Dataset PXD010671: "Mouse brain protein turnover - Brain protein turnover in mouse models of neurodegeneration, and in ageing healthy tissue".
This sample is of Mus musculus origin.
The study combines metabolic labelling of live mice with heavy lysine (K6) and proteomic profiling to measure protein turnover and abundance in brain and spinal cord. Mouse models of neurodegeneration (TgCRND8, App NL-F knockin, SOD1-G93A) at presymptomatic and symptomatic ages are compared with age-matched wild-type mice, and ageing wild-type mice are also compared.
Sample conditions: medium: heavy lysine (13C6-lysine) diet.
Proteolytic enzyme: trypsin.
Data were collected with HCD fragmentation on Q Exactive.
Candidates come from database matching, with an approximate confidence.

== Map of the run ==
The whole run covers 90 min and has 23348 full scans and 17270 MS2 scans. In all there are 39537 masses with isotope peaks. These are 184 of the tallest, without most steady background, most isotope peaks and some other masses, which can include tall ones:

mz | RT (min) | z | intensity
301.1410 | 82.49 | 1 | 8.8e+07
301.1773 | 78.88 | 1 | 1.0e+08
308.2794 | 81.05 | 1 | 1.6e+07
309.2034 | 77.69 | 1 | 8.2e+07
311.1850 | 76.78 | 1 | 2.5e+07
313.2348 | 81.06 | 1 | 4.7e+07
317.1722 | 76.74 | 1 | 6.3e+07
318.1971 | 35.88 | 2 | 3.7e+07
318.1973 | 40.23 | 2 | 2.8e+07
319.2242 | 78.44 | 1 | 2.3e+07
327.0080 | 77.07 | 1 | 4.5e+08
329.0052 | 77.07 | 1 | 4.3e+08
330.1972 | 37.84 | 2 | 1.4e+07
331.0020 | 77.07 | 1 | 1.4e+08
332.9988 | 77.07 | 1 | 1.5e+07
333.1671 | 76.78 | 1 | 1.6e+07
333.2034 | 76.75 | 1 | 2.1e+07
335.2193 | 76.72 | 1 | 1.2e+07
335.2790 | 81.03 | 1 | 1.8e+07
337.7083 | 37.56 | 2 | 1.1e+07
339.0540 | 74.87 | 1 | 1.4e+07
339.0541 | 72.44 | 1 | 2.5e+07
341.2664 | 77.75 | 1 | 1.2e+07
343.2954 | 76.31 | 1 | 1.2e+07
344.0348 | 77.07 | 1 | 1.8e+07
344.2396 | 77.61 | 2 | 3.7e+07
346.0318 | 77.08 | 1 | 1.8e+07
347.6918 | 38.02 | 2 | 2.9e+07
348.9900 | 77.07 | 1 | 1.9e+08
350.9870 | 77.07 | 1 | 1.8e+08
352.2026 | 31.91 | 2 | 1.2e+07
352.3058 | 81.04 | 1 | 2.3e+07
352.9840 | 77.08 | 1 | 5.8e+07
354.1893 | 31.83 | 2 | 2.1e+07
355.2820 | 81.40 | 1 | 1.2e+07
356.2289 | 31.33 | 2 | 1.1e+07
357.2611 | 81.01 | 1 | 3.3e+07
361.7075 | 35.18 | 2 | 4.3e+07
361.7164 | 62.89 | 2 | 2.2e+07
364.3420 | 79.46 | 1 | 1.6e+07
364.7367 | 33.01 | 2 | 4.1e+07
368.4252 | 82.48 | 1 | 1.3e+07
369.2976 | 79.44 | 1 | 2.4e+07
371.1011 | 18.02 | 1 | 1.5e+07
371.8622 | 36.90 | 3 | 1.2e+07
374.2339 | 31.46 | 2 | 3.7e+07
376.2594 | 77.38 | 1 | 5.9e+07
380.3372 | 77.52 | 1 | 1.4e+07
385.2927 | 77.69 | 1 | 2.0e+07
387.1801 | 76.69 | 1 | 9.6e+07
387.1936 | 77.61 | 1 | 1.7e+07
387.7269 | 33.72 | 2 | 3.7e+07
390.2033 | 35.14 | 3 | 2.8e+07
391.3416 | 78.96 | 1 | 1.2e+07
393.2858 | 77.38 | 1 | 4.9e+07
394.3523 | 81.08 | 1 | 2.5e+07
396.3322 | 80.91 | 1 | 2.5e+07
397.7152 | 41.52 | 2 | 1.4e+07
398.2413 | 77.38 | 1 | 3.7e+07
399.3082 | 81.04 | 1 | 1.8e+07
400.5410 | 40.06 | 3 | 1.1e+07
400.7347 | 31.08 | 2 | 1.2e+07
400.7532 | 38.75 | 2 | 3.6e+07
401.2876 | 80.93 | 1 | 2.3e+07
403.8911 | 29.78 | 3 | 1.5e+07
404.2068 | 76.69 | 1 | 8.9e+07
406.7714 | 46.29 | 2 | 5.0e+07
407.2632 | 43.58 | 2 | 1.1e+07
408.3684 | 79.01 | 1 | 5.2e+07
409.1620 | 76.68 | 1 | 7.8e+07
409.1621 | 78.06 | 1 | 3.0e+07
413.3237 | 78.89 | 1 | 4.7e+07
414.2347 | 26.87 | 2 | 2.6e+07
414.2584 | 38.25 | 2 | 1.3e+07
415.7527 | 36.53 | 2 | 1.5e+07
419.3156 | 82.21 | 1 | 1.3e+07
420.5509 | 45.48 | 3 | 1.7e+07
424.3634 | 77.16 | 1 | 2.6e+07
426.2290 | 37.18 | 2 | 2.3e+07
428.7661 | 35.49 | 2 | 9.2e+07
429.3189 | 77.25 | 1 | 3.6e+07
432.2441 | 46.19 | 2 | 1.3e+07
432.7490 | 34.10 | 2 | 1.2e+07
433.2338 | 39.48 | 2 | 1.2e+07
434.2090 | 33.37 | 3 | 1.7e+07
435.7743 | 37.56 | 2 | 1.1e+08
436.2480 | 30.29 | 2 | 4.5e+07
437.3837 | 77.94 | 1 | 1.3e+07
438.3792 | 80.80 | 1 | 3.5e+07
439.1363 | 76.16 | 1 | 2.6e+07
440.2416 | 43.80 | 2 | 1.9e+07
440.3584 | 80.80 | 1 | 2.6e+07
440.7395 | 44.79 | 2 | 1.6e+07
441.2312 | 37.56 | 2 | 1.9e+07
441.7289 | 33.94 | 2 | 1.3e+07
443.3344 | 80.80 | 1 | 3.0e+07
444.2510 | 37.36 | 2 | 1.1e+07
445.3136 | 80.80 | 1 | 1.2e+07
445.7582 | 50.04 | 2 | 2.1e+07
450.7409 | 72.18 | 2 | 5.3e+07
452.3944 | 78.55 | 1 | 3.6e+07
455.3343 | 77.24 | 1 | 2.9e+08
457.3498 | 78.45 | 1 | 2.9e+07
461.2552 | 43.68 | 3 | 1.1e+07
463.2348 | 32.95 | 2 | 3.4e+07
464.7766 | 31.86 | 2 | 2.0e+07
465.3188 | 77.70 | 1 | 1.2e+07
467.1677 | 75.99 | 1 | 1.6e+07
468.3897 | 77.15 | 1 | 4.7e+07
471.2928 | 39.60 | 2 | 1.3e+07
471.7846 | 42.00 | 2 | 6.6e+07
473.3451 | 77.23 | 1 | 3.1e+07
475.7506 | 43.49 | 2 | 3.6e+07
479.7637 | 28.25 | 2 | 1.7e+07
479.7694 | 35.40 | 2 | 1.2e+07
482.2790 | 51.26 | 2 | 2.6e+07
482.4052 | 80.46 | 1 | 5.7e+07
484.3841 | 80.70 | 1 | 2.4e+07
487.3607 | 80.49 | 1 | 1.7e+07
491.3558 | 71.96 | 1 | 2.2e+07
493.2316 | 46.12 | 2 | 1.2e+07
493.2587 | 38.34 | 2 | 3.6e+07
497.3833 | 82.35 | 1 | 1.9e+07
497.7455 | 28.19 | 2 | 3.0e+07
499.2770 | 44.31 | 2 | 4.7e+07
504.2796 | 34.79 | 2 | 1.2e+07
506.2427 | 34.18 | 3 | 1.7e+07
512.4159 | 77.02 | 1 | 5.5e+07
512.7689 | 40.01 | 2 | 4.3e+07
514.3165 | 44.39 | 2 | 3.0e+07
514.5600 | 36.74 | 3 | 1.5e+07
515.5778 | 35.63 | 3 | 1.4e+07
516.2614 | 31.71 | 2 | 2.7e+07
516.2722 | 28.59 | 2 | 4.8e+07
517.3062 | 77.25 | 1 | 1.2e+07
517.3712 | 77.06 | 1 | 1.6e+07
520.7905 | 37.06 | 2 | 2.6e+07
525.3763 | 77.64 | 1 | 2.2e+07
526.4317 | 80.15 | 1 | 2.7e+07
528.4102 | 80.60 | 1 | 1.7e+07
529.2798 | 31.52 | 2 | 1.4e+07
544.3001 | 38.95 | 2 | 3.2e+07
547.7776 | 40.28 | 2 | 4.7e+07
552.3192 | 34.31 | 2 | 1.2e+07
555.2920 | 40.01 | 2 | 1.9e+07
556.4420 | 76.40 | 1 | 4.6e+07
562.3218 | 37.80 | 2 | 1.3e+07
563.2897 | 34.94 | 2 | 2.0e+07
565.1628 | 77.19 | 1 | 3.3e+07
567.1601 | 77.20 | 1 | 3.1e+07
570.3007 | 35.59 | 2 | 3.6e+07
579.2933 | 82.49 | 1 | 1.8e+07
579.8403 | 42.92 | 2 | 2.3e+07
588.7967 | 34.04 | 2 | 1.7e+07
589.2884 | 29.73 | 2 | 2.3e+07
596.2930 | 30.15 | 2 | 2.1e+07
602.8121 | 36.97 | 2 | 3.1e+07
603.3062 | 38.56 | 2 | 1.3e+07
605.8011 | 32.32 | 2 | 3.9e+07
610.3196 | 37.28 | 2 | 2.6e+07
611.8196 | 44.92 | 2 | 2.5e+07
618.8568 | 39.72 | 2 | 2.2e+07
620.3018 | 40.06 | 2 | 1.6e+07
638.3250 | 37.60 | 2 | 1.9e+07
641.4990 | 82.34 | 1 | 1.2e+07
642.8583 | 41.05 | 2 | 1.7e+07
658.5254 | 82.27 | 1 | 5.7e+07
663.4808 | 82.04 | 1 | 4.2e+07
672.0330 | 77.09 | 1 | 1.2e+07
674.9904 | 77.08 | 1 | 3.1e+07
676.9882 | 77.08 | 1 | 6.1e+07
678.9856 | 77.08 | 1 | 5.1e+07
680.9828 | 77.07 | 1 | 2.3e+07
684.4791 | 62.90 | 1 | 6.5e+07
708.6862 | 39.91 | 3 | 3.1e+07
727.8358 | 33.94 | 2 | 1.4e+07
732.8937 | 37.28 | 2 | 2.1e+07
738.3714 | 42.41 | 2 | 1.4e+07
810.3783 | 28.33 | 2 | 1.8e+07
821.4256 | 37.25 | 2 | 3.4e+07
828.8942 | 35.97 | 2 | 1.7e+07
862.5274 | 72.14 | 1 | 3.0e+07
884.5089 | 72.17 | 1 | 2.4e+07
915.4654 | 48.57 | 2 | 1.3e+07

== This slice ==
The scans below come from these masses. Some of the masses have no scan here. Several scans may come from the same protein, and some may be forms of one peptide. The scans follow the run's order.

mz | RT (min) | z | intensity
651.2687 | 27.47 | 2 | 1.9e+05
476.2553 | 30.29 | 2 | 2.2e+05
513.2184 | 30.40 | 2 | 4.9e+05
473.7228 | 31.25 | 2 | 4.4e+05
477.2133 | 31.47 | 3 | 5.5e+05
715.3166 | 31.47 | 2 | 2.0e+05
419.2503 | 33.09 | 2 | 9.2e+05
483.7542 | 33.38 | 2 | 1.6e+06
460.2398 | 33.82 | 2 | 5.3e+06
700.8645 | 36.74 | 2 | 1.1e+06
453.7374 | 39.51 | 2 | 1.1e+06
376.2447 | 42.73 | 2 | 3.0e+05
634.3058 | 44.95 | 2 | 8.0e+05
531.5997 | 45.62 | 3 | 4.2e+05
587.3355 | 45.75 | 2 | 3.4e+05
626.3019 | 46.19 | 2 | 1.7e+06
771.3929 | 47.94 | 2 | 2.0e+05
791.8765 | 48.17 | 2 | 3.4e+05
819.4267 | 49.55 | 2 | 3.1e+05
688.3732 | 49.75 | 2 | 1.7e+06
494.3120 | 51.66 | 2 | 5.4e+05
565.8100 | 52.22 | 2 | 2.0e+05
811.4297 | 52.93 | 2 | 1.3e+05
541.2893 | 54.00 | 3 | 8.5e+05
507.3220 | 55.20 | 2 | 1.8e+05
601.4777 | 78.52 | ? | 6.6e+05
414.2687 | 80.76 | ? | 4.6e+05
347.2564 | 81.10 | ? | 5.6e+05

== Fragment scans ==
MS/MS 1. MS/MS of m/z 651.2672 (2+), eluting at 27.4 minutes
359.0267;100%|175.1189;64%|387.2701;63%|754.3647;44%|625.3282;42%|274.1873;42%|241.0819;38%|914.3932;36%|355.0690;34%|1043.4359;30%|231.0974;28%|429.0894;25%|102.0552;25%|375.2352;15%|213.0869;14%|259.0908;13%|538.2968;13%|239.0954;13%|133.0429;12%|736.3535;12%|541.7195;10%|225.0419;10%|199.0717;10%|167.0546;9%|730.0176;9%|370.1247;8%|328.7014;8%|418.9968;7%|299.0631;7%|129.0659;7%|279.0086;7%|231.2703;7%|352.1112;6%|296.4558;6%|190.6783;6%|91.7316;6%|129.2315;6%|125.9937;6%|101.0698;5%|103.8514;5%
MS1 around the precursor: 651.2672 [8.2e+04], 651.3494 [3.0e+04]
Call: EEEC[Carbamidomethyl]ESYTVR, probability 99%
Source protein: Receptor-type tyrosine-protein phosphatase alpha (Ptpra, P18052)
What each peak is: 175.12: y1, 274.19: y2, 375.24: y3, 538.30: y4, 625.33: y5, 754.36: y6, 914.39: y7, 1043.44: y8, 259.09: b2, 736.35: y6-H2O, 241.08: b2-H2O, 370.12: b3-H2O, 102.06: a1, 231.10: a2, 133.04: immonium C(cam)

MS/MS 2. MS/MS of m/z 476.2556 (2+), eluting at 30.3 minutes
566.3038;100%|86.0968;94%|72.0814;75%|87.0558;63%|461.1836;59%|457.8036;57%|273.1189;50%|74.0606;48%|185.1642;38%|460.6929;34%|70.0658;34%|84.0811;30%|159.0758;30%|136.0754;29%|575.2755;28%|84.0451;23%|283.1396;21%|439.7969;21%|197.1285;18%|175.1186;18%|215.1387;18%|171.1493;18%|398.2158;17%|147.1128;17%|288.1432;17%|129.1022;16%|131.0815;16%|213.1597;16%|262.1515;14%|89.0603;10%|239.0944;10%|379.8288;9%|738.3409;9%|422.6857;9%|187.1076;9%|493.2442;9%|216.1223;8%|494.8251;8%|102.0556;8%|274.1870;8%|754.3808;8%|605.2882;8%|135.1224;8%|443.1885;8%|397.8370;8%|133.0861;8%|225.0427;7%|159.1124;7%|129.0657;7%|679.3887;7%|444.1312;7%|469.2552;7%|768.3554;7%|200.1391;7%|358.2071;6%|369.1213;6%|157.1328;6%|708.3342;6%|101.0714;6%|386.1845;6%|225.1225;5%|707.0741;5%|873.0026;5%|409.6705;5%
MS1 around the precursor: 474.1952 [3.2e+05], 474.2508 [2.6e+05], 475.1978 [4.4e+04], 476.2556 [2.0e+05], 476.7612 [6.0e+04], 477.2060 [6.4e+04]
Call: TGNLPANMK[Label:13C(6)], probability 99%
Source protein: Receptor-type tyrosine-protein phosphatase alpha (Ptpra, P18052) (or a close relative)
What each peak is: 398.22: y3, 469.26: y4, 566.30: y5, 679.39: y6, 159.08: b2, 273.12: b3, 135.12: y1-H2O, 74.06: a1, 131.08: a2, 283.14: internal-PAN, 70.07: immonium P, 86.10: immonium L/I, 87.06: immonium N

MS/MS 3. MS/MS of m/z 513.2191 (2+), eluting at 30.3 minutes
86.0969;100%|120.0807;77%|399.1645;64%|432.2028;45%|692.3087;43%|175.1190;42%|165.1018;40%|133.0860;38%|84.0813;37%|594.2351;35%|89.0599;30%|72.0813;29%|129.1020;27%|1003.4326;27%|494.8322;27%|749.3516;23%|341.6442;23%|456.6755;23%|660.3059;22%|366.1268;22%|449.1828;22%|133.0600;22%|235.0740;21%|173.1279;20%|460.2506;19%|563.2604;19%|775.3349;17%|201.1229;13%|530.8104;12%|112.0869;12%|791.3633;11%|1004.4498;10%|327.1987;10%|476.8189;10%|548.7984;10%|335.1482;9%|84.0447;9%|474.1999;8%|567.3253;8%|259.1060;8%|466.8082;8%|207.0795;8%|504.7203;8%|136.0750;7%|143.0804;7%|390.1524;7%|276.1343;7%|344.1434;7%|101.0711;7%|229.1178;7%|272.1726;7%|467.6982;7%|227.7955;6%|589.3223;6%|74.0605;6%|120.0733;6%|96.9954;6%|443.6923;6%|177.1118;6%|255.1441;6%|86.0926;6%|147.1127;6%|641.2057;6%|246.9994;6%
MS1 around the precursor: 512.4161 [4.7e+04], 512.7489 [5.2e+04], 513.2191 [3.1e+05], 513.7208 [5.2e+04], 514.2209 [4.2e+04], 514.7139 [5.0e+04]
Call: LDDLDC[Carbamidomethyl]PR and a sodium ion in place of a proton (+21.982 Da), position not fixed by the fragments, probability 90%
Source protein: Intercellular adhesion molecule 5 (Icam5, Q60625)
What each peak is: 175.12: y1, 272.17: y2, 432.20: y3, 660.31: y5, 775.33: y6, 456.68: y7++, 366.13: b3, 594.24: b5, 255.14: y2-NH3, 344.14: internal-DLD, 86.10: immonium L/I, 112.09: immonium R-NH3

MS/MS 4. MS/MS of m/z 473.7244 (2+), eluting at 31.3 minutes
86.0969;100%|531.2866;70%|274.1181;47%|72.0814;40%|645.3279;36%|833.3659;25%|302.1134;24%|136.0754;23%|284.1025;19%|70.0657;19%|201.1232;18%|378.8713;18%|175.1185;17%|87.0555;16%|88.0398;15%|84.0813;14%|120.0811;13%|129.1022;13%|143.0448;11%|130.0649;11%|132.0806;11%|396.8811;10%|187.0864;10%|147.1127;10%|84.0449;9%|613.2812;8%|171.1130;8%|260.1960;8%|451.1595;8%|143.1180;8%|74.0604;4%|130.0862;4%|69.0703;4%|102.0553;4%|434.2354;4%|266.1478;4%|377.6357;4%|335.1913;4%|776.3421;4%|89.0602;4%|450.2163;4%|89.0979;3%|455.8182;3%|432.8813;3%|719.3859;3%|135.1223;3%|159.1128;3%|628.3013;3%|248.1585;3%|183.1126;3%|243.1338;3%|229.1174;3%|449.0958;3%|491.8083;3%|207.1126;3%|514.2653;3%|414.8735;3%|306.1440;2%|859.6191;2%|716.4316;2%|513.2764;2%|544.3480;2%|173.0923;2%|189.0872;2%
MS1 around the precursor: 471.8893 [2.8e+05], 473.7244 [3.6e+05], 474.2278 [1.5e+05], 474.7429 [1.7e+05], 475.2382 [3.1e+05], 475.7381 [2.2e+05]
Call: IGYYDSTK, probability 90%
Source protein: Gamma-aminobutyric acid type B receptor subunit 1 (Gabbr1, Q9WV18)
What each peak is: 147.11: y1, 248.16: y2, 335.19: y3, 450.22: y4, 613.28: y5, 776.34: y6, 833.37: y7, 171.11: b2, 129.10: y1-H2O, 130.09: y1-NH3, 143.12: a2, 74.06: immonium T, 84.08: immonium K-NH3, 86.10: immonium L/I, 88.04: immonium D, 136.08: immonium Y

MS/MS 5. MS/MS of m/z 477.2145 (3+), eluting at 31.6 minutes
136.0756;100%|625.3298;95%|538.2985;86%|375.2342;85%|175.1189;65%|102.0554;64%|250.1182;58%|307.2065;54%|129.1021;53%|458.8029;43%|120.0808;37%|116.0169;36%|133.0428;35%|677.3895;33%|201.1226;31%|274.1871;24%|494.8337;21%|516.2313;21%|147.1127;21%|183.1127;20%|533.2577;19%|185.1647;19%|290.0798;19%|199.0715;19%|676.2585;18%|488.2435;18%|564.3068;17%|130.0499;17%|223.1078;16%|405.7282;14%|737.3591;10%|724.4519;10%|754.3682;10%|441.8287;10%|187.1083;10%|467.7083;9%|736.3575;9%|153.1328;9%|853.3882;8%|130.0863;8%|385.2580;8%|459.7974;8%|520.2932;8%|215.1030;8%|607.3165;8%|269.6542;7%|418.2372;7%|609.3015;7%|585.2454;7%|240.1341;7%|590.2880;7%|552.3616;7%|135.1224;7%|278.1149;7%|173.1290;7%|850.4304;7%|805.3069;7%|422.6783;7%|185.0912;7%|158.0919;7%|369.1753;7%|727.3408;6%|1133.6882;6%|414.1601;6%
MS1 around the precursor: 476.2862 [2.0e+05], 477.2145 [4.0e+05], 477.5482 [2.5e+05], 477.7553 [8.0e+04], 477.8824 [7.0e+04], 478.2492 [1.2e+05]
Compared with scan 1, the neutral mass is about 128.10 Da heavier. Recurring here: scan 1's y1, y2, y3, y4, y5 and y6.
Call: KEEEC[Carbamidomethyl]ESYTVR, probability 99%
Source protein: Receptor-type tyrosine-protein phosphatase alpha (Ptpra, P18052)
What each peak is: 175.12: y1, 274.19: y2, 375.23: y3, 538.30: y4, 269.65: y4++, 625.33: y5, 754.37: y6, 516.23: b4, 676.26: b5, 805.31: b6, 158.09: y1-NH3, 520.29: y4-H2O, 607.32: y5-H2O, 736.36: y6-H2O, 240.13: b2-H2O, 369.18: b3-H2O, 185.09: b3-H2O++, 173.13: internal-TV-CO, 183.11: internal-TV-H2O, 201.12: internal-TV, 290.08: internal-EC[Carbamidomethyl], 102.06: immonium E, 133.04: immonium C(cam), 136.08: immonium Y

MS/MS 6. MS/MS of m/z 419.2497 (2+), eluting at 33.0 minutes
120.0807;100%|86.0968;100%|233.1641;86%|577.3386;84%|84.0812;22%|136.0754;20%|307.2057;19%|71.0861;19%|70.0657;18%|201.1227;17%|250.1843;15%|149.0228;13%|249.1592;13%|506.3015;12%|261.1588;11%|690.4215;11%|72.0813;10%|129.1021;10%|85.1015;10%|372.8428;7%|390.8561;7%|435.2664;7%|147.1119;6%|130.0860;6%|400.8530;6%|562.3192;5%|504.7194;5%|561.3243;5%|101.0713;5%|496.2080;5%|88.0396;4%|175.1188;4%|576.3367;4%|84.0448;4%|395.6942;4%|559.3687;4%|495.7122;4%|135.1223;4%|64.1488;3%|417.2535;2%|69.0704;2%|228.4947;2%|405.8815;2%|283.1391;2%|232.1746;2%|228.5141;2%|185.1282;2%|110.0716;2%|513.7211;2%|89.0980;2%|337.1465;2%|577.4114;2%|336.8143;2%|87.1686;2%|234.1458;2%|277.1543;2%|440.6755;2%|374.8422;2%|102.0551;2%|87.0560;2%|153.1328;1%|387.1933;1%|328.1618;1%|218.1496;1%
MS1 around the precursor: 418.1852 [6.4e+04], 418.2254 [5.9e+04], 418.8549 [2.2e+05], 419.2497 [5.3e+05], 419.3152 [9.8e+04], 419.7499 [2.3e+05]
Call: FIAAQGPK[Label:13C(6)], probability 99%
Source protein: Receptor-type tyrosine-protein phosphatase alpha (Ptpra, P18052) (or a close relative)
What each peak is: 153.13: y1, 250.18: y2, 307.21: y3, 435.27: y4, 506.30: y5, 577.34: y6, 690.42: y7, 261.16: b2, 135.12: y1-H2O, 232.17: y2-H2O, 417.25: y4-H2O, 233.16: a2, 185.13: internal-IA, 283.14: internal-QGP, 328.16: internal-AAQG, 70.07: immonium P, 84.04: immonium Q-NH3, 86.10: immonium L/I, 101.07: immonium Q, 120.08: immonium F

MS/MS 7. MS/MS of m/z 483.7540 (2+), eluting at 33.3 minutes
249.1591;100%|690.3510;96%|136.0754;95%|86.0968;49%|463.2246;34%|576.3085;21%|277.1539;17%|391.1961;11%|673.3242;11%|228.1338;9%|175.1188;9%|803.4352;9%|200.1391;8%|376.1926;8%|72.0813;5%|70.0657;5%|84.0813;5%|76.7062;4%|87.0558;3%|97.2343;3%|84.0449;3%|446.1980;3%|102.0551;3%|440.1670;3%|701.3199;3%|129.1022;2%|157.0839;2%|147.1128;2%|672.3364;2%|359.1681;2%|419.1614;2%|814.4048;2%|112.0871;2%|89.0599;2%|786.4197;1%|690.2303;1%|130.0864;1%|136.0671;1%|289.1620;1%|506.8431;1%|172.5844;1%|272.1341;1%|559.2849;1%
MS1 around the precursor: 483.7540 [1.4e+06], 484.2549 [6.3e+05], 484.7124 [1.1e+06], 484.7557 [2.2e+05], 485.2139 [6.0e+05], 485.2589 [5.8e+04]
Call: YINLSSNR, probability 99%
Source protein: NT-3 growth factor receptor (Ntrk3, Q6VNS1)
What each peak is: 175.12: y1, 289.16: y2, 376.19: y3, 463.22: y4, 576.31: y5, 690.35: y6, 803.44: y7, 277.15: b2, 391.20: b3, 272.13: y2-NH3, 359.17: y3-NH3, 446.20: y4-NH3, 559.28: y5-NH3, 672.34: y6-H2O, 673.32: y6-NH3, 249.16: a2, 200.14: internal-IN-CO, 228.13: internal-IN, 86.10: immonium L/I, 87.06: immonium N, 112.09: immonium R-NH3, 136.08: immonium Y

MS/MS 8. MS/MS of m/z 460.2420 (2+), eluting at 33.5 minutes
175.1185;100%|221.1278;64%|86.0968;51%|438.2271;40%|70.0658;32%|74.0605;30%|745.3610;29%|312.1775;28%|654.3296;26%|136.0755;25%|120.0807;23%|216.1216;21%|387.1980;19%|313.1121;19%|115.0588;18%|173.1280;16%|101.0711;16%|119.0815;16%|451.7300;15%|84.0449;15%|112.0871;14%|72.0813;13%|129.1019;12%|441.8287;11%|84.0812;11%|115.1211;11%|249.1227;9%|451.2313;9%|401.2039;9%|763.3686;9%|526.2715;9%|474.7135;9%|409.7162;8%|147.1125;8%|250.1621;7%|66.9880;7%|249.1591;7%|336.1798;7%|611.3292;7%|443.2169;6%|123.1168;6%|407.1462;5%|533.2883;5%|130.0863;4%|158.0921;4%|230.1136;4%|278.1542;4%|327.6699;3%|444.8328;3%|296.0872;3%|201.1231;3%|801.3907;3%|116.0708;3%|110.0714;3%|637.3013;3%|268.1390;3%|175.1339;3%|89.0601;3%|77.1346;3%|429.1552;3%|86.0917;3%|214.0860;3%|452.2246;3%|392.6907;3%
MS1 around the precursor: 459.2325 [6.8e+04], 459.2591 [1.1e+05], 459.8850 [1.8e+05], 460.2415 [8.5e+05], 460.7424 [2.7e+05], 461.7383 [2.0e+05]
Call: TFQRPDR, probability 85% / other, probability 15%
Source protein: Intercellular adhesion molecule 5 (Icam5, Q60625)
What each peak is: 175.12: y1, 387.20: y3, 336.18: y5++, 409.72: y6++, 249.12: b2, 745.36: b6, 158.09: y1-NH3, 526.27: y4-NH3, 654.33: y5-NH3, 327.67: y5-NH3++, 801.39: y6-NH3, 401.20: y6-NH3++, 74.06: a1, 221.13: a2, 451.23: precursor-H2O++, 451.73: precursor-NH3++, 70.07: immonium P, 84.04: immonium Q-NH3, 101.07: immonium Q, 112.09: immonium R-NH3, 120.08: immonium F

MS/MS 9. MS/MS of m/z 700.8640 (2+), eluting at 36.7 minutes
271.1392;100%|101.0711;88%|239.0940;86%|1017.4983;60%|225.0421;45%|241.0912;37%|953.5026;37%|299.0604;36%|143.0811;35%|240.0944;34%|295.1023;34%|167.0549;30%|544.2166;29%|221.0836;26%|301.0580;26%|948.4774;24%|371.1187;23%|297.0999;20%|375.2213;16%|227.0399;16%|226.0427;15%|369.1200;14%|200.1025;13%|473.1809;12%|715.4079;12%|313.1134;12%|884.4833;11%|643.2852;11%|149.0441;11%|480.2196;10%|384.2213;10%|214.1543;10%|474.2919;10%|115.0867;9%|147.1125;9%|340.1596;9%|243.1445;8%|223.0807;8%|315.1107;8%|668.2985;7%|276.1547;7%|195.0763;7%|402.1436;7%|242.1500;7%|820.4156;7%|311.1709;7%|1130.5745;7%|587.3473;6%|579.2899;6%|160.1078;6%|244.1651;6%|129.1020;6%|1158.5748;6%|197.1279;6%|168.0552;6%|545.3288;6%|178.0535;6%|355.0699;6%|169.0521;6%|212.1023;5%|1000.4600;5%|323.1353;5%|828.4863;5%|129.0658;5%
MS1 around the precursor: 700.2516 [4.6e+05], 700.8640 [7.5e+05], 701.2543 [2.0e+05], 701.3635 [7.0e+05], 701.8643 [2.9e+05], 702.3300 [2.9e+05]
Call: unknown

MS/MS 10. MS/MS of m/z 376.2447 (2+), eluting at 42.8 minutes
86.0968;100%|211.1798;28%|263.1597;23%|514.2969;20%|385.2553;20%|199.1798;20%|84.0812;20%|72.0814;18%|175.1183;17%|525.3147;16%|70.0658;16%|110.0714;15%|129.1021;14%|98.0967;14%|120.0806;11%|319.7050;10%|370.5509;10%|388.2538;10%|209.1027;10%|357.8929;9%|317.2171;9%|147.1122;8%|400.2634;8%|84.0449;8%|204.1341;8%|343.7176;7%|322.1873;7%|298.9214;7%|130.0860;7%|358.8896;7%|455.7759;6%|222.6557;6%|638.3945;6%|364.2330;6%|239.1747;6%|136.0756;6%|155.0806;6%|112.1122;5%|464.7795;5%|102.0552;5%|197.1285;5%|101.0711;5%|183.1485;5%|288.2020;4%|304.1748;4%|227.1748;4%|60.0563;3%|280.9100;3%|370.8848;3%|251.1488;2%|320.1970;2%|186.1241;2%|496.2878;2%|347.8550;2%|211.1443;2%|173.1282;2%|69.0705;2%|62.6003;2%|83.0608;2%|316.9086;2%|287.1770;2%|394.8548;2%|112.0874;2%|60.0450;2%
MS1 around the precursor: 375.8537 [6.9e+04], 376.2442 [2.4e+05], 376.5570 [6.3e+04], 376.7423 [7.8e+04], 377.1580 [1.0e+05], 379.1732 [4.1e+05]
Call: ILHALGK, probability 99%
Source protein: NT-3 growth factor receptor (Ntrk3, Q6VNS1) (or a close relative)
What each peak is: 147.11: y1, 204.13: y2, 317.22: y3, 388.25: y4, 525.31: y5, 263.16: y5++, 638.39: y6, 319.71: y6++, 227.17: b2, 364.23: b3, 129.10: y1-H2O, 130.09: y1-NH3, 186.12: y2-H2O, 199.18: a2, 209.10: internal-HA, 251.15: internal-LH, 322.19: internal-LHA, 84.08: immonium K-NH3, 86.10: immonium L/I, 110.07: immonium H

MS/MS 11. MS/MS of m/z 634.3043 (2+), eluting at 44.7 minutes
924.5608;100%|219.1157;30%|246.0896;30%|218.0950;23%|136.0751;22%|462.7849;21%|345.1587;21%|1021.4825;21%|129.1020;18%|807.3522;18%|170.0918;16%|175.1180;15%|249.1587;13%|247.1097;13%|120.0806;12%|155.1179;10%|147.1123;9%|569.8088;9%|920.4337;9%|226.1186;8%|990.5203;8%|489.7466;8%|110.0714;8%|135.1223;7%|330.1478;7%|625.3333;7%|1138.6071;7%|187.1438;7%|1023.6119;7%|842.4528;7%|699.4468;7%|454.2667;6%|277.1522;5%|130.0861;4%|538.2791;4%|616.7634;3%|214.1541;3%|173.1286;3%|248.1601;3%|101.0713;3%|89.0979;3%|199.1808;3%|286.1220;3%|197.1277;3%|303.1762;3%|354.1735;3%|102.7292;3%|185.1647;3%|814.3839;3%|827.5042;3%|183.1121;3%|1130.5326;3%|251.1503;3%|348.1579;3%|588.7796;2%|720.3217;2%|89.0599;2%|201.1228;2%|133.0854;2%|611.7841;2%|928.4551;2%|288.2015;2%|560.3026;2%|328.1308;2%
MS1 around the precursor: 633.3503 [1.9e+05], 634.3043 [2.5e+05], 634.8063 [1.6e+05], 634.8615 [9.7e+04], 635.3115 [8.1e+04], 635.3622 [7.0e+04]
Call: M[Oxidation]VTISC[Carbamidomethyl]WAGAR, probability 99%
Source protein: Intercellular adhesion molecule 5 (Icam5, Q60625)
What each peak is: 175.12: y1, 303.18: y3, 720.32: y6, 807.35: y7, 920.43: y8, 1021.48: y9, 247.11: b2, 348.16: b3, 183.11: b2-CH4SO, 330.15: b3-H2O, 219.12: a2
Likely interfering peptide: NMVPQQALVIR, charge 2, m/z 634.86; its peaks: 246.09: b2, 288.20: y2, 345.16: b3, 699.45: y6, 827.50: y7, 924.56: y8

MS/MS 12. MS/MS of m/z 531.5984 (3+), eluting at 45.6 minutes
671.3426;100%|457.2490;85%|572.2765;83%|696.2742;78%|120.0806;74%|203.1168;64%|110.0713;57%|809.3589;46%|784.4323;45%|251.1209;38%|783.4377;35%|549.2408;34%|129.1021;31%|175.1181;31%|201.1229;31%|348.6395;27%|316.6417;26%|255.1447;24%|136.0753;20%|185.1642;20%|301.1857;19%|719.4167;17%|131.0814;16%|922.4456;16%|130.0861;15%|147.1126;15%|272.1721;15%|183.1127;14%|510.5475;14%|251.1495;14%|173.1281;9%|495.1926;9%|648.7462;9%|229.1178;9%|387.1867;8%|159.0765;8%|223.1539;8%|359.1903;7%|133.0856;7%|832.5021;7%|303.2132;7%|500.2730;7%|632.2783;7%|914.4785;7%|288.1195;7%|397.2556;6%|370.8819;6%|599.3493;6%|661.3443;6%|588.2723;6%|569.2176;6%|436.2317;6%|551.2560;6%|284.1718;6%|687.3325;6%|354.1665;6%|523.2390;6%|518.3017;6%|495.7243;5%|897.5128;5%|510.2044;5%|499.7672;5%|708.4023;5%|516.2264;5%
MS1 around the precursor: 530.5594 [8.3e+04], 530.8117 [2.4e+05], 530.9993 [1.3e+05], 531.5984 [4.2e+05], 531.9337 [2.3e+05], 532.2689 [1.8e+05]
Call: AHGPDAM[Oxidation]ILVDGQPR, probability 99%
Source protein: NT-3 growth factor receptor (Ntrk3, Q6VNS1)
What each peak is: 175.12: y1, 272.17: y2, 457.25: y4, 572.28: y5, 671.34: y6, 784.43: y7, 897.51: y8, 549.24: b6, 696.27: b7, 348.64: b7++, 809.36: b8, 922.45: b9, 255.14: y2-NH3, 632.28: b7-CH4SO, 588.27: b12-H2O++, 110.07: immonium H

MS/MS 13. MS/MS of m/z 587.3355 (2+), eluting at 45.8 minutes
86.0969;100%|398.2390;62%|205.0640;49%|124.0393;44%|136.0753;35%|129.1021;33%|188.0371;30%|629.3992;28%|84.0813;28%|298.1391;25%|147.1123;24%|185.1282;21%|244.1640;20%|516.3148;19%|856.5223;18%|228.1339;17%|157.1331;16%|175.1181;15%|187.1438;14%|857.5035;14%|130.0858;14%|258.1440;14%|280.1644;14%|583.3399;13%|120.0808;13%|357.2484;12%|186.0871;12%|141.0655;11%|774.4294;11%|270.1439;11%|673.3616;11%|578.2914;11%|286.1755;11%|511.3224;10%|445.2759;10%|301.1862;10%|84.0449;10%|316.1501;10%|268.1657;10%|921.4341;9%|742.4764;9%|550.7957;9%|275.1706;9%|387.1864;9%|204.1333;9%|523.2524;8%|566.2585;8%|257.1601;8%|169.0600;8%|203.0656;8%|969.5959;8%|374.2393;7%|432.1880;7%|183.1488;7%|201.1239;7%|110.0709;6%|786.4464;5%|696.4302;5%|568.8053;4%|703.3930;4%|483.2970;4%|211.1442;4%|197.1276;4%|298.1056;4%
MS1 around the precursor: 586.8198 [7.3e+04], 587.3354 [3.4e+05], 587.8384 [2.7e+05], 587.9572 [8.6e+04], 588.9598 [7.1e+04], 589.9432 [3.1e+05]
Call: GM[Oxidation]INIIAAVQK, probability 99%
Source protein: Receptor-type tyrosine-protein phosphatase alpha (Ptpra, P18052)
What each peak is: 147.11: y1, 275.17: y2, 374.24: y3, 445.28: y4, 516.31: y5, 629.40: y6, 742.48: y7, 856.52: y8, 969.60: y9, 205.06: b2, 432.19: b4, 129.10: y1-H2O, 130.09: y1-NH3, 257.16: y2-H2O, 258.14: y2-NH3, 141.07: b2-CH4SO, 84.04: immonium Q-NH3, 84.08: immonium K-NH3, 86.10: immonium L/I

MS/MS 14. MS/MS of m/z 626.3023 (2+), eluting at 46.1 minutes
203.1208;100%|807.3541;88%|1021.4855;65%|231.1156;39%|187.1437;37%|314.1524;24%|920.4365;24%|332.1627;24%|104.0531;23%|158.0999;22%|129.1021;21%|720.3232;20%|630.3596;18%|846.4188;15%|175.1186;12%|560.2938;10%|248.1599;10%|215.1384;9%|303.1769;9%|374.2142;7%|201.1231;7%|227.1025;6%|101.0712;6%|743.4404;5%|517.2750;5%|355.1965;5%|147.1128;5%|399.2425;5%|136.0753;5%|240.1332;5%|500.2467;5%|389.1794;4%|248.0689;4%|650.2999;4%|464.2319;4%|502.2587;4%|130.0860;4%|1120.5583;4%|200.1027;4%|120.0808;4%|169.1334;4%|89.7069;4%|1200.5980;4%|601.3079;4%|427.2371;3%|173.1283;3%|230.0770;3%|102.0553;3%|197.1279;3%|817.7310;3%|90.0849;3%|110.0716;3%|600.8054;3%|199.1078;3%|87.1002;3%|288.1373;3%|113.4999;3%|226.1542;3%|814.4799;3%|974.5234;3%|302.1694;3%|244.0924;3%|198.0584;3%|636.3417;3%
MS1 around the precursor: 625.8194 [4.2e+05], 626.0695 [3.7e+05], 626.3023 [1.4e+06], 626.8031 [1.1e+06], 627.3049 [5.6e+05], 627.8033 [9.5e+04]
Against scan 11, this peptide measures about 16.00 Da lighter. Recurring here: scan 11's y1, y3, y6, y7, y8 and y9. Moved by the same mass: that scan's b3 to 332.16.
Call: MVTISC[Carbamidomethyl]WAGAR, probability 99%
Source protein: Intercellular adhesion molecule 5 (Icam5, Q60625)
What each peak is: 175.12: y1, 303.18: y3, 374.21: y4, 560.29: y5, 720.32: y6, 807.35: y7, 920.44: y8, 1021.49: y9, 1120.56: y10, 231.12: b2, 332.16: b3, 314.15: b3-H2O, 427.24: b4-H2O, 203.12: a2, 173.13: internal-VT-CO, 187.14: internal-TI-CO, 197.13: internal-TI-H2O, 200.10: internal-AGA, 201.12: internal-VT, 215.14: internal-TI, 248.07: internal-SC[Carbamidomethyl], 302.17: internal-TIS, 104.05: immonium M

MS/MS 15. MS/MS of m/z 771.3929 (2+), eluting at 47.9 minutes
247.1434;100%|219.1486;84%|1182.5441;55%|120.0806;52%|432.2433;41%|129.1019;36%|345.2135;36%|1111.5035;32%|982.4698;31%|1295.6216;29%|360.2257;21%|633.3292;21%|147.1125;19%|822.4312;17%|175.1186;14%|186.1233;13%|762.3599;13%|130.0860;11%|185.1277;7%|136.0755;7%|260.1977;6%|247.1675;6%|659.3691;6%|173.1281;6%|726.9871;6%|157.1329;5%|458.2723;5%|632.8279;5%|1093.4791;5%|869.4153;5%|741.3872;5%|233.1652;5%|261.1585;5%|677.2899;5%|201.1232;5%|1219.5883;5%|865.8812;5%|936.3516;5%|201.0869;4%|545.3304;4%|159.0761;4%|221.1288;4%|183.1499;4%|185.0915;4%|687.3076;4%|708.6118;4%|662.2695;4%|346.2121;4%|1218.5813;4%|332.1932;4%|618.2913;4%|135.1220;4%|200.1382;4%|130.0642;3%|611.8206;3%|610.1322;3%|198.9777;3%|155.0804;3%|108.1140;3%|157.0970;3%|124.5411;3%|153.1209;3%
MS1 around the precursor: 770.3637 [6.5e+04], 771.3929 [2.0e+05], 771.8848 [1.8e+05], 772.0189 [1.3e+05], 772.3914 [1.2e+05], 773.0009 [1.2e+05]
Call: VFLAEC[Carbamidomethyl]YNLSPTK, probability 99%
Source protein: NT-3 growth factor receptor (Ntrk3, Q6VNS1)
What each peak is: 147.11: y1, 345.21: y3, 432.24: y4, 545.33: y5, 659.37: y6, 822.43: y7, 982.47: y8, 1111.50: y9, 1182.54: y10, 1295.62: y11, 247.14: b2, 360.23: b3, 129.10: y1-H2O, 130.09: y1-NH3, 219.15: a2, 157.10: internal-SP-CO, 157.13: internal-LA-CO, 173.13: internal-LS-CO, 185.09: internal-SP, 185.13: internal-LA, 201.09: internal-AE, 201.12: internal-LS, 233.17: internal-FL-CO, 261.16: internal-FL, 332.19: internal-FLA, 120.08: immonium F, 136.08: immonium Y

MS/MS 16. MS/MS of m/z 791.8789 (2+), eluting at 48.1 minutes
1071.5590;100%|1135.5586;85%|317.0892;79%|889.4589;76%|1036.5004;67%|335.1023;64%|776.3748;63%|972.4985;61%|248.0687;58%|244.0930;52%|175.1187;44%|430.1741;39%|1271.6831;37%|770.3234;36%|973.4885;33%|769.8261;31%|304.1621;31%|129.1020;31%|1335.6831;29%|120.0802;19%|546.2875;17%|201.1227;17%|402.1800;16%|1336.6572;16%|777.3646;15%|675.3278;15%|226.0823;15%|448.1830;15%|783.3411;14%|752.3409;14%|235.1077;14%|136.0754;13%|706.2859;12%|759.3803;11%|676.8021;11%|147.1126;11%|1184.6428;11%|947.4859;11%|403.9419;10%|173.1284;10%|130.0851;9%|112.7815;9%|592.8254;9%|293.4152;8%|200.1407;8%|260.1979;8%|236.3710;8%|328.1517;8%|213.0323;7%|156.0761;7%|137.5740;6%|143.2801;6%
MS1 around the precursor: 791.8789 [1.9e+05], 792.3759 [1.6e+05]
Call: SC[Carbamidomethyl]SIVM[Oxidation]LTELEER, probability 99%
Source protein: Receptor-type tyrosine-protein phosphatase alpha (Ptpra, P18052)
What each peak is: 175.12: y1, 304.16: y2, 546.29: y4, 675.33: y5, 776.37: y6, 889.46: y7, 1036.50: y8, 1135.56: y9, 1335.68: y11, 248.07: b2, 335.10: b3, 448.18: b4, 972.50: y8-CH4SO, 1071.56: y9-CH4SO, 1184.64: y10-CH4SO, 1271.68: y11-CH4SO, 317.09: b3-H2O, 430.17: b4-H2O, 173.13: internal-SI-CO, 201.12: internal-SI

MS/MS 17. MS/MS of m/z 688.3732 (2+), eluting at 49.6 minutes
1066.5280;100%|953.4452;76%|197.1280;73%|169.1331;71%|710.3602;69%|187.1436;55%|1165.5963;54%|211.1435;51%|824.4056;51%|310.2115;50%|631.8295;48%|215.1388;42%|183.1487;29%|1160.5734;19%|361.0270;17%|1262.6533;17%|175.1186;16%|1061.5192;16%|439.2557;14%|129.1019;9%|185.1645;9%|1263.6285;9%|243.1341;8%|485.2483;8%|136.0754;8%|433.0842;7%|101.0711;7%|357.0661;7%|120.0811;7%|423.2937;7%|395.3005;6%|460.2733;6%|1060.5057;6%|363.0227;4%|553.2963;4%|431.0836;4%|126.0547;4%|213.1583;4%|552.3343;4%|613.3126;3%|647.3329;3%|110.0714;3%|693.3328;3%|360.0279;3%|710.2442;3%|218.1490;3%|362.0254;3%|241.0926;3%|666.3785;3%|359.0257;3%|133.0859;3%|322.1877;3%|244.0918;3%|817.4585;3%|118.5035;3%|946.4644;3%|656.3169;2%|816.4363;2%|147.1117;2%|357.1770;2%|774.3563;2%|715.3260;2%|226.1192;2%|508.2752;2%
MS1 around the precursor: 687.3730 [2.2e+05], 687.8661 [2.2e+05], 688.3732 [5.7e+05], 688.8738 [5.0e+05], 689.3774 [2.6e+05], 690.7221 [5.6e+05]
Call: IPVIENPQYFR, probability 99%
Source protein: NT-3 growth factor receptor (Ntrk3, Q6VNS1)
What each peak is: 175.12: y1, 322.19: y2, 485.25: y3, 613.31: y4, 710.36: y5, 824.41: y6, 953.45: y7, 1066.53: y8, 1165.60: y9, 1262.65: y10, 631.83: y10++, 211.14: b2, 310.21: b3, 423.29: b4, 552.33: b5, 666.38: b6, 693.33: y5-NH3, 183.15: a2, 395.30: a4, 169.13: internal-PV-CO, 185.16: internal-VI-CO, 197.13: internal-PV, 213.16: internal-VI, 215.14: internal-IE-CO, 226.12: internal-PQ, 243.13: internal-IE, 244.09: internal-EN, 357.18: internal-IEN, 439.26: internal-PVIE, 553.30: internal-PVIEN, 101.07: immonium Q, 120.08: immonium F, 136.08: immonium Y

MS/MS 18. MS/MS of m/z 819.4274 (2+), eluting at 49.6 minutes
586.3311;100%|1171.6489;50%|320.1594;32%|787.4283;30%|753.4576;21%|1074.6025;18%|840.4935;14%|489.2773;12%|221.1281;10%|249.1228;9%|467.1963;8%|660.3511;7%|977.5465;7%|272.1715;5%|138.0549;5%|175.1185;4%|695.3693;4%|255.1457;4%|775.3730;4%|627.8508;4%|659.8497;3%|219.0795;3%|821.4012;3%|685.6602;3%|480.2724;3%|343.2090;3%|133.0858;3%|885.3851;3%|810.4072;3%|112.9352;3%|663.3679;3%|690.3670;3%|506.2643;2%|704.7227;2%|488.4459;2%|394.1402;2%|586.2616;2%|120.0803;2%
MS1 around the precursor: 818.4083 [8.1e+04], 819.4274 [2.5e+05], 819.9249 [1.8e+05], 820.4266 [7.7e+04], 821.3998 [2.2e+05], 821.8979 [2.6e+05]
Call: TFAM[Oxidation]PPHSPSLIAPR, probability 99%
Source protein: Intercellular adhesion molecule 5 (Icam5, Q60625)
What each peak is: 175.12: y1, 272.17: y2, 343.21: y3, 753.46: y7, 840.49: y8, 977.55: y9, 489.28: y9++, 1074.60: y10, 1171.65: y11, 586.33: y11++, 659.85: y12++, 695.37: y13++, 249.12: b2, 320.16: b3, 467.20: b4, 885.39: b8, 255.15: y2-NH3, 480.27: y9-H2O++, 627.85: y12-CH4SO++, 663.37: y13-CH4SO++, 221.13: a2, 787.43: precursor-CH4SO++, 810.41: precursor-H2O++, 219.08: internal-AM[Oxidation], 120.08: immonium F

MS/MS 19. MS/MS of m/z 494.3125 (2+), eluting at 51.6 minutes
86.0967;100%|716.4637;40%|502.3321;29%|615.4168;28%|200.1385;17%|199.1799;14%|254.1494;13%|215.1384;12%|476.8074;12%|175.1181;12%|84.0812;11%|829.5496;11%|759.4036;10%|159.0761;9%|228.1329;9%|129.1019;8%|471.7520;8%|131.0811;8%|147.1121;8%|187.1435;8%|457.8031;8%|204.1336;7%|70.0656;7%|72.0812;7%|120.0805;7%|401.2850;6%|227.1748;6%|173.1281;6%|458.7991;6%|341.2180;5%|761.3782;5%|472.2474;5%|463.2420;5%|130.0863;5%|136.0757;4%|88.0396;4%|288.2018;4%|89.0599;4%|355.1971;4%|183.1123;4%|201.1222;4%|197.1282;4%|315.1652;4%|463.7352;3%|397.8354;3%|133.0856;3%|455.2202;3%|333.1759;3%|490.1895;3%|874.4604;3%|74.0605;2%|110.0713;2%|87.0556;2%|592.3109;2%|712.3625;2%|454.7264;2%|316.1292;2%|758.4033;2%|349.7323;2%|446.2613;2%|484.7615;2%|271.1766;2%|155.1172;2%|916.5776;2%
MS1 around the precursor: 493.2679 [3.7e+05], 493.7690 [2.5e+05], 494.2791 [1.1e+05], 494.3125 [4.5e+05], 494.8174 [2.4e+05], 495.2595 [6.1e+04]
Call: ASLTLTLLR, probability 99%
Source protein: Intercellular adhesion molecule 5 (Icam5, Q60625)
What each peak is: 175.12: y1, 288.20: y2, 401.29: y3, 502.33: y4, 615.42: y5, 716.46: y6, 829.55: y7, 916.58: y8, 159.08: b2, 271.18: y2-NH3, 349.73: y6-H2O++, 254.15: b3-H2O, 355.20: b4-H2O, 131.08: a2, 173.13: internal-SL-CO, 183.11: internal-SL-H2O, 187.14: internal-LT-CO, 197.13: internal-LT-H2O, 199.18: internal-LL-CO, 201.12: internal-SL, 215.14: internal-LT, 227.17: internal-LL, 74.06: immonium T, 86.10: immonium L/I

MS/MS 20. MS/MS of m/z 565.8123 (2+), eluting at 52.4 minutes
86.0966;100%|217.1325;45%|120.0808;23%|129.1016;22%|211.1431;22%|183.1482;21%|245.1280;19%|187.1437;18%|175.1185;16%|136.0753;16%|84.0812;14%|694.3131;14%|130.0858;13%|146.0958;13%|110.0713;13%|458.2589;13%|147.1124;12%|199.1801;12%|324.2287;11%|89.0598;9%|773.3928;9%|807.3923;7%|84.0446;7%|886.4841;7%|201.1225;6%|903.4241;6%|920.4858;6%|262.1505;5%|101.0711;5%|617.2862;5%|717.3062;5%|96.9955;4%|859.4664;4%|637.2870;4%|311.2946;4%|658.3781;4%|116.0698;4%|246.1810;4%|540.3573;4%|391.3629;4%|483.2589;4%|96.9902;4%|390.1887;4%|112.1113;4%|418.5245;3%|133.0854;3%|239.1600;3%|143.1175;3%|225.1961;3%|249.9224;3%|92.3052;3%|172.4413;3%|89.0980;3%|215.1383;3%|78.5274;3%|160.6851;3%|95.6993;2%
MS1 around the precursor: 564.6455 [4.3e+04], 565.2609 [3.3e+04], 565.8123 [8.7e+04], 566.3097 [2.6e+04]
Call: LPLLGPYDSR, probability 99%
Source protein: Histone deacetylase 5 (Hdac5, Q9Z2V6)
What each peak is: 175.12: y1, 262.15: y2, 637.29: y5, 694.31: y6, 807.39: y7, 920.49: y8, 211.14: b2, 324.23: b3, 245.13: y2-NH3, 183.15: a2, 86.10: immonium L/I, 136.08: immonium Y

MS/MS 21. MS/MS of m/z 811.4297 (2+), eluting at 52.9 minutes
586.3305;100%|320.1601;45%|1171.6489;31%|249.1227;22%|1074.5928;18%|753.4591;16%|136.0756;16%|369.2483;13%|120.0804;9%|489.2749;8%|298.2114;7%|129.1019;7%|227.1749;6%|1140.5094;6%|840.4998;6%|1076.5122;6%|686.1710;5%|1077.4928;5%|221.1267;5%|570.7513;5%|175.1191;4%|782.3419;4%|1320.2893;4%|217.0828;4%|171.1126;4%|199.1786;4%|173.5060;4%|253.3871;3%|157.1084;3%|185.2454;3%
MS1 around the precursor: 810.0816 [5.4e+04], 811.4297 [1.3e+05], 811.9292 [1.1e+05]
Relative to scan 18, the neutral mass is about 16.00 Da lighter. The peaks in common include scan 18's b3, y1, y7, y8, y9++, y10, y11 and y11++.
Call: TFAMPPHSPSLIAPR, probability 99%
Source protein: Intercellular adhesion molecule 5 (Icam5, Q60625)
What each peak is: 175.12: y1, 753.46: y7, 840.50: y8, 489.27: y9++, 1074.59: y10, 1171.65: y11, 586.33: y11++, 249.12: b2, 320.16: b3, 157.11: y1-H2O, 221.13: a2, 199.18: internal-LI-CO, 227.17: internal-LI, 298.21: internal-LIA, 120.08: immonium F

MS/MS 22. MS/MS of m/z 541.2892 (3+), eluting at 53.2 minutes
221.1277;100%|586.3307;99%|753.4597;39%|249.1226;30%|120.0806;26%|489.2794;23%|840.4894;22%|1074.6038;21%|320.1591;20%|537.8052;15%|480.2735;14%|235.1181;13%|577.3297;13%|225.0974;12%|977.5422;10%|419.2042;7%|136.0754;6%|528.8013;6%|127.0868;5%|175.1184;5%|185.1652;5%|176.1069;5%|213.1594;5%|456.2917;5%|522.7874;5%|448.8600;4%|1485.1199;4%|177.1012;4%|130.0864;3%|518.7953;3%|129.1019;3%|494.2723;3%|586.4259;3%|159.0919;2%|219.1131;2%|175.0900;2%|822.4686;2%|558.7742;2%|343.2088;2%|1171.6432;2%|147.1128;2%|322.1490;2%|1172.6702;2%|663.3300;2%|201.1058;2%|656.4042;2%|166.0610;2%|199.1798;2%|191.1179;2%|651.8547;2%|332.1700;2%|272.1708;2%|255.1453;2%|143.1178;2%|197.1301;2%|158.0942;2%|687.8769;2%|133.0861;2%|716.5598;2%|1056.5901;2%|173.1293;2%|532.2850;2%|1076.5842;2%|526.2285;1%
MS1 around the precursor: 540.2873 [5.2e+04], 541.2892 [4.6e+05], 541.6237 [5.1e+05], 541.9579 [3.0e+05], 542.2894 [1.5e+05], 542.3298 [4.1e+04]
The same neutral mass as scan 21, in a different charge state and at about the same time. Recurring here: that scan's b3, y1, y7, y8, y9++, y10, y11 and y11++.
Call: TFAMPPHSPSLIAPR, probability 99%
Source protein: Intercellular adhesion molecule 5 (Icam5, Q60625)
What each peak is: 175.12: y1, 272.17: y2, 343.21: y3, 456.29: y4, 656.40: y6, 753.46: y7, 840.49: y8, 977.54: y9, 489.28: y9++, 1074.60: y10, 537.81: y10++, 1171.64: y11, 586.33: y11++, 651.85: y12++, 249.12: b2, 320.16: b3, 158.09: y1-NH3, 255.15: y2-NH3, 480.27: y9-H2O++, 1056.59: y10-H2O, 528.80: y10-H2O++, 577.33: y11-H2O++, 221.13: a2, 191.12: internal-FA-CO, 219.11: internal-FA, 225.10: internal-HS, 235.12: internal-PH, 322.15: internal-PHS, 332.17: internal-PPH, 419.20: internal-PPHS, 120.08: immonium F

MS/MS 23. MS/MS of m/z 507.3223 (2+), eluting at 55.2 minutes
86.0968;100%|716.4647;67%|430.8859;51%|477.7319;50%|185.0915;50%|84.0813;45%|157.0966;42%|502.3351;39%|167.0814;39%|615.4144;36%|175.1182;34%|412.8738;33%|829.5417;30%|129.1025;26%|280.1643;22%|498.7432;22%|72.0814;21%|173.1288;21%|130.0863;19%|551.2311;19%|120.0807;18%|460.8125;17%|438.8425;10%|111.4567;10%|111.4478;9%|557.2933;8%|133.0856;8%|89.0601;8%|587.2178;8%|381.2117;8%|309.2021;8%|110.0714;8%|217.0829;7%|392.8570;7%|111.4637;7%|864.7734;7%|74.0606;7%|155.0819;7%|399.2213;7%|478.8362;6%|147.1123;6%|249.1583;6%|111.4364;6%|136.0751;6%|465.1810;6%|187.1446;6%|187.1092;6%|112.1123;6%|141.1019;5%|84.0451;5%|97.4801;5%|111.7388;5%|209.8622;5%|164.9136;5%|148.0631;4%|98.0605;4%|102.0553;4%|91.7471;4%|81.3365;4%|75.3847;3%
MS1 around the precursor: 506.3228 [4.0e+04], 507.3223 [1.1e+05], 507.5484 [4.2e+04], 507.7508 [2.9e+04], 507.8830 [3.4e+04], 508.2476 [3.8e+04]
Relative to scan 19, this peptide measures about 26.02 Da heavier. The peaks in common include that scan's y1, y4, y5, y6 and y7. Shifted by that mass: scan 19's b2 to 185.09.
Call: [Delta:H(2)C(2)]-ASLTLTLLR, probability 85% / other, probability 15%
Source protein: Intercellular adhesion molecule 5 (Icam5, Q60625)
What each peak is: 175.12: y1, 502.34: y4, 615.41: y5, 716.46: y6, 829.54: y7, 98.06: b1, 185.09: b2, 399.22: b4, 167.08: b2-H2O, 280.16: b3-H2O, 381.21: b4-H2O, 157.10: a2, 74.06: immonium T, 86.10: immonium L/I

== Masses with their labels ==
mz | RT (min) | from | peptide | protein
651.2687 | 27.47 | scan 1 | EEEC[Carbamidomethyl]ESYTVR | Ptpra
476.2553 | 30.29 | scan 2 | TGNLPANMK[Label:13C(6)] | Ptpra (or a close relative)
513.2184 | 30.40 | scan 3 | LDDLDC[Carbamidomethyl]PR + a sodium ion in place of a proton (+21.982 Da) (site open) | Icam5
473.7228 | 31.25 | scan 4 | IGYYDSTK | Gabbr1
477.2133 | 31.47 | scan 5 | KEEEC[Carbamidomethyl]ESYTVR | Ptpra
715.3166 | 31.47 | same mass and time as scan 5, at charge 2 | KEEEC[Carbamidomethyl]ESYTVR | Ptpra
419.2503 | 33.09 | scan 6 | FIAAQGPK[Label:13C(6)] | Ptpra (or a close relative)
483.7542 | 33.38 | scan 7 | YINLSSNR | Ntrk3
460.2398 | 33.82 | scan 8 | TFQRPDR | Icam5
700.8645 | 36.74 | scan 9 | unlabelled | -
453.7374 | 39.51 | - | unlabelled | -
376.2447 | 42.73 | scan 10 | ILHALGK | Ntrk3 (or a close relative)
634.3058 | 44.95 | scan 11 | M[Oxidation]VTISC[Carbamidomethyl]WAGAR | Icam5
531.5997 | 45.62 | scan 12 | AHGPDAM[Oxidation]ILVDGQPR | Ntrk3
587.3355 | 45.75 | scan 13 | GM[Oxidation]INIIAAVQK | Ptpra
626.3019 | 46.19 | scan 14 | MVTISC[Carbamidomethyl]WAGAR | Icam5
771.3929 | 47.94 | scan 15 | VFLAEC[Carbamidomethyl]YNLSPTK | Ntrk3
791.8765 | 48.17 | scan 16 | SC[Carbamidomethyl]SIVM[Oxidation]LTELEER | Ptpra
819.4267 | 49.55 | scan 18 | TFAM[Oxidation]PPHSPSLIAPR | Icam5
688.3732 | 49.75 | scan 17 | IPVIENPQYFR | Ntrk3
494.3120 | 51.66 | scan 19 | ASLTLTLLR | Icam5
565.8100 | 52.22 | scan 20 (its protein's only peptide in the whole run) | LPLLGPYDSR | Hdac5 (rests on one peptide)
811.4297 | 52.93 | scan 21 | TFAMPPHSPSLIAPR | Icam5
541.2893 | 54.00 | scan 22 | TFAMPPHSPSLIAPR | Icam5
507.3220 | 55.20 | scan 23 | [Delta:H(2)C(2)]-ASLTLTLLR | Icam5
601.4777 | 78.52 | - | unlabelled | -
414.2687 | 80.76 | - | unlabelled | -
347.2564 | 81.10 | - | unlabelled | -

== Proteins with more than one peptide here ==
- Scans 1, 2, 5, 6, 13 and 16: 6 peptides of Receptor-type tyrosine-protein phosphatase alpha (Ptpra, P18052). These scans cover residues 337-344, 579-587, 653-665, 691-701 and 735-745 of its 829 residues. 2 of the peptides could also come from a close relative.
- Scans 3, 8, 11, 14, 18, 19, 21, 22 and 23: 5 peptides of Intercellular adhesion molecule 5 (Icam5, Q60625). These scans cover residues 116-122, 151-159, 223-237, 339-349 and 410-417 of its 917 residues.
- Scans 7, 10, 12, 15 and 17: 5 peptides of NT-3 growth factor receptor (Ntrk3, Q6VNS1). These scans cover residues 131-138, 508-518, 552-564, 631-645 and 809-815 of its 825 residues. 1 of the peptides could also come from a close relative.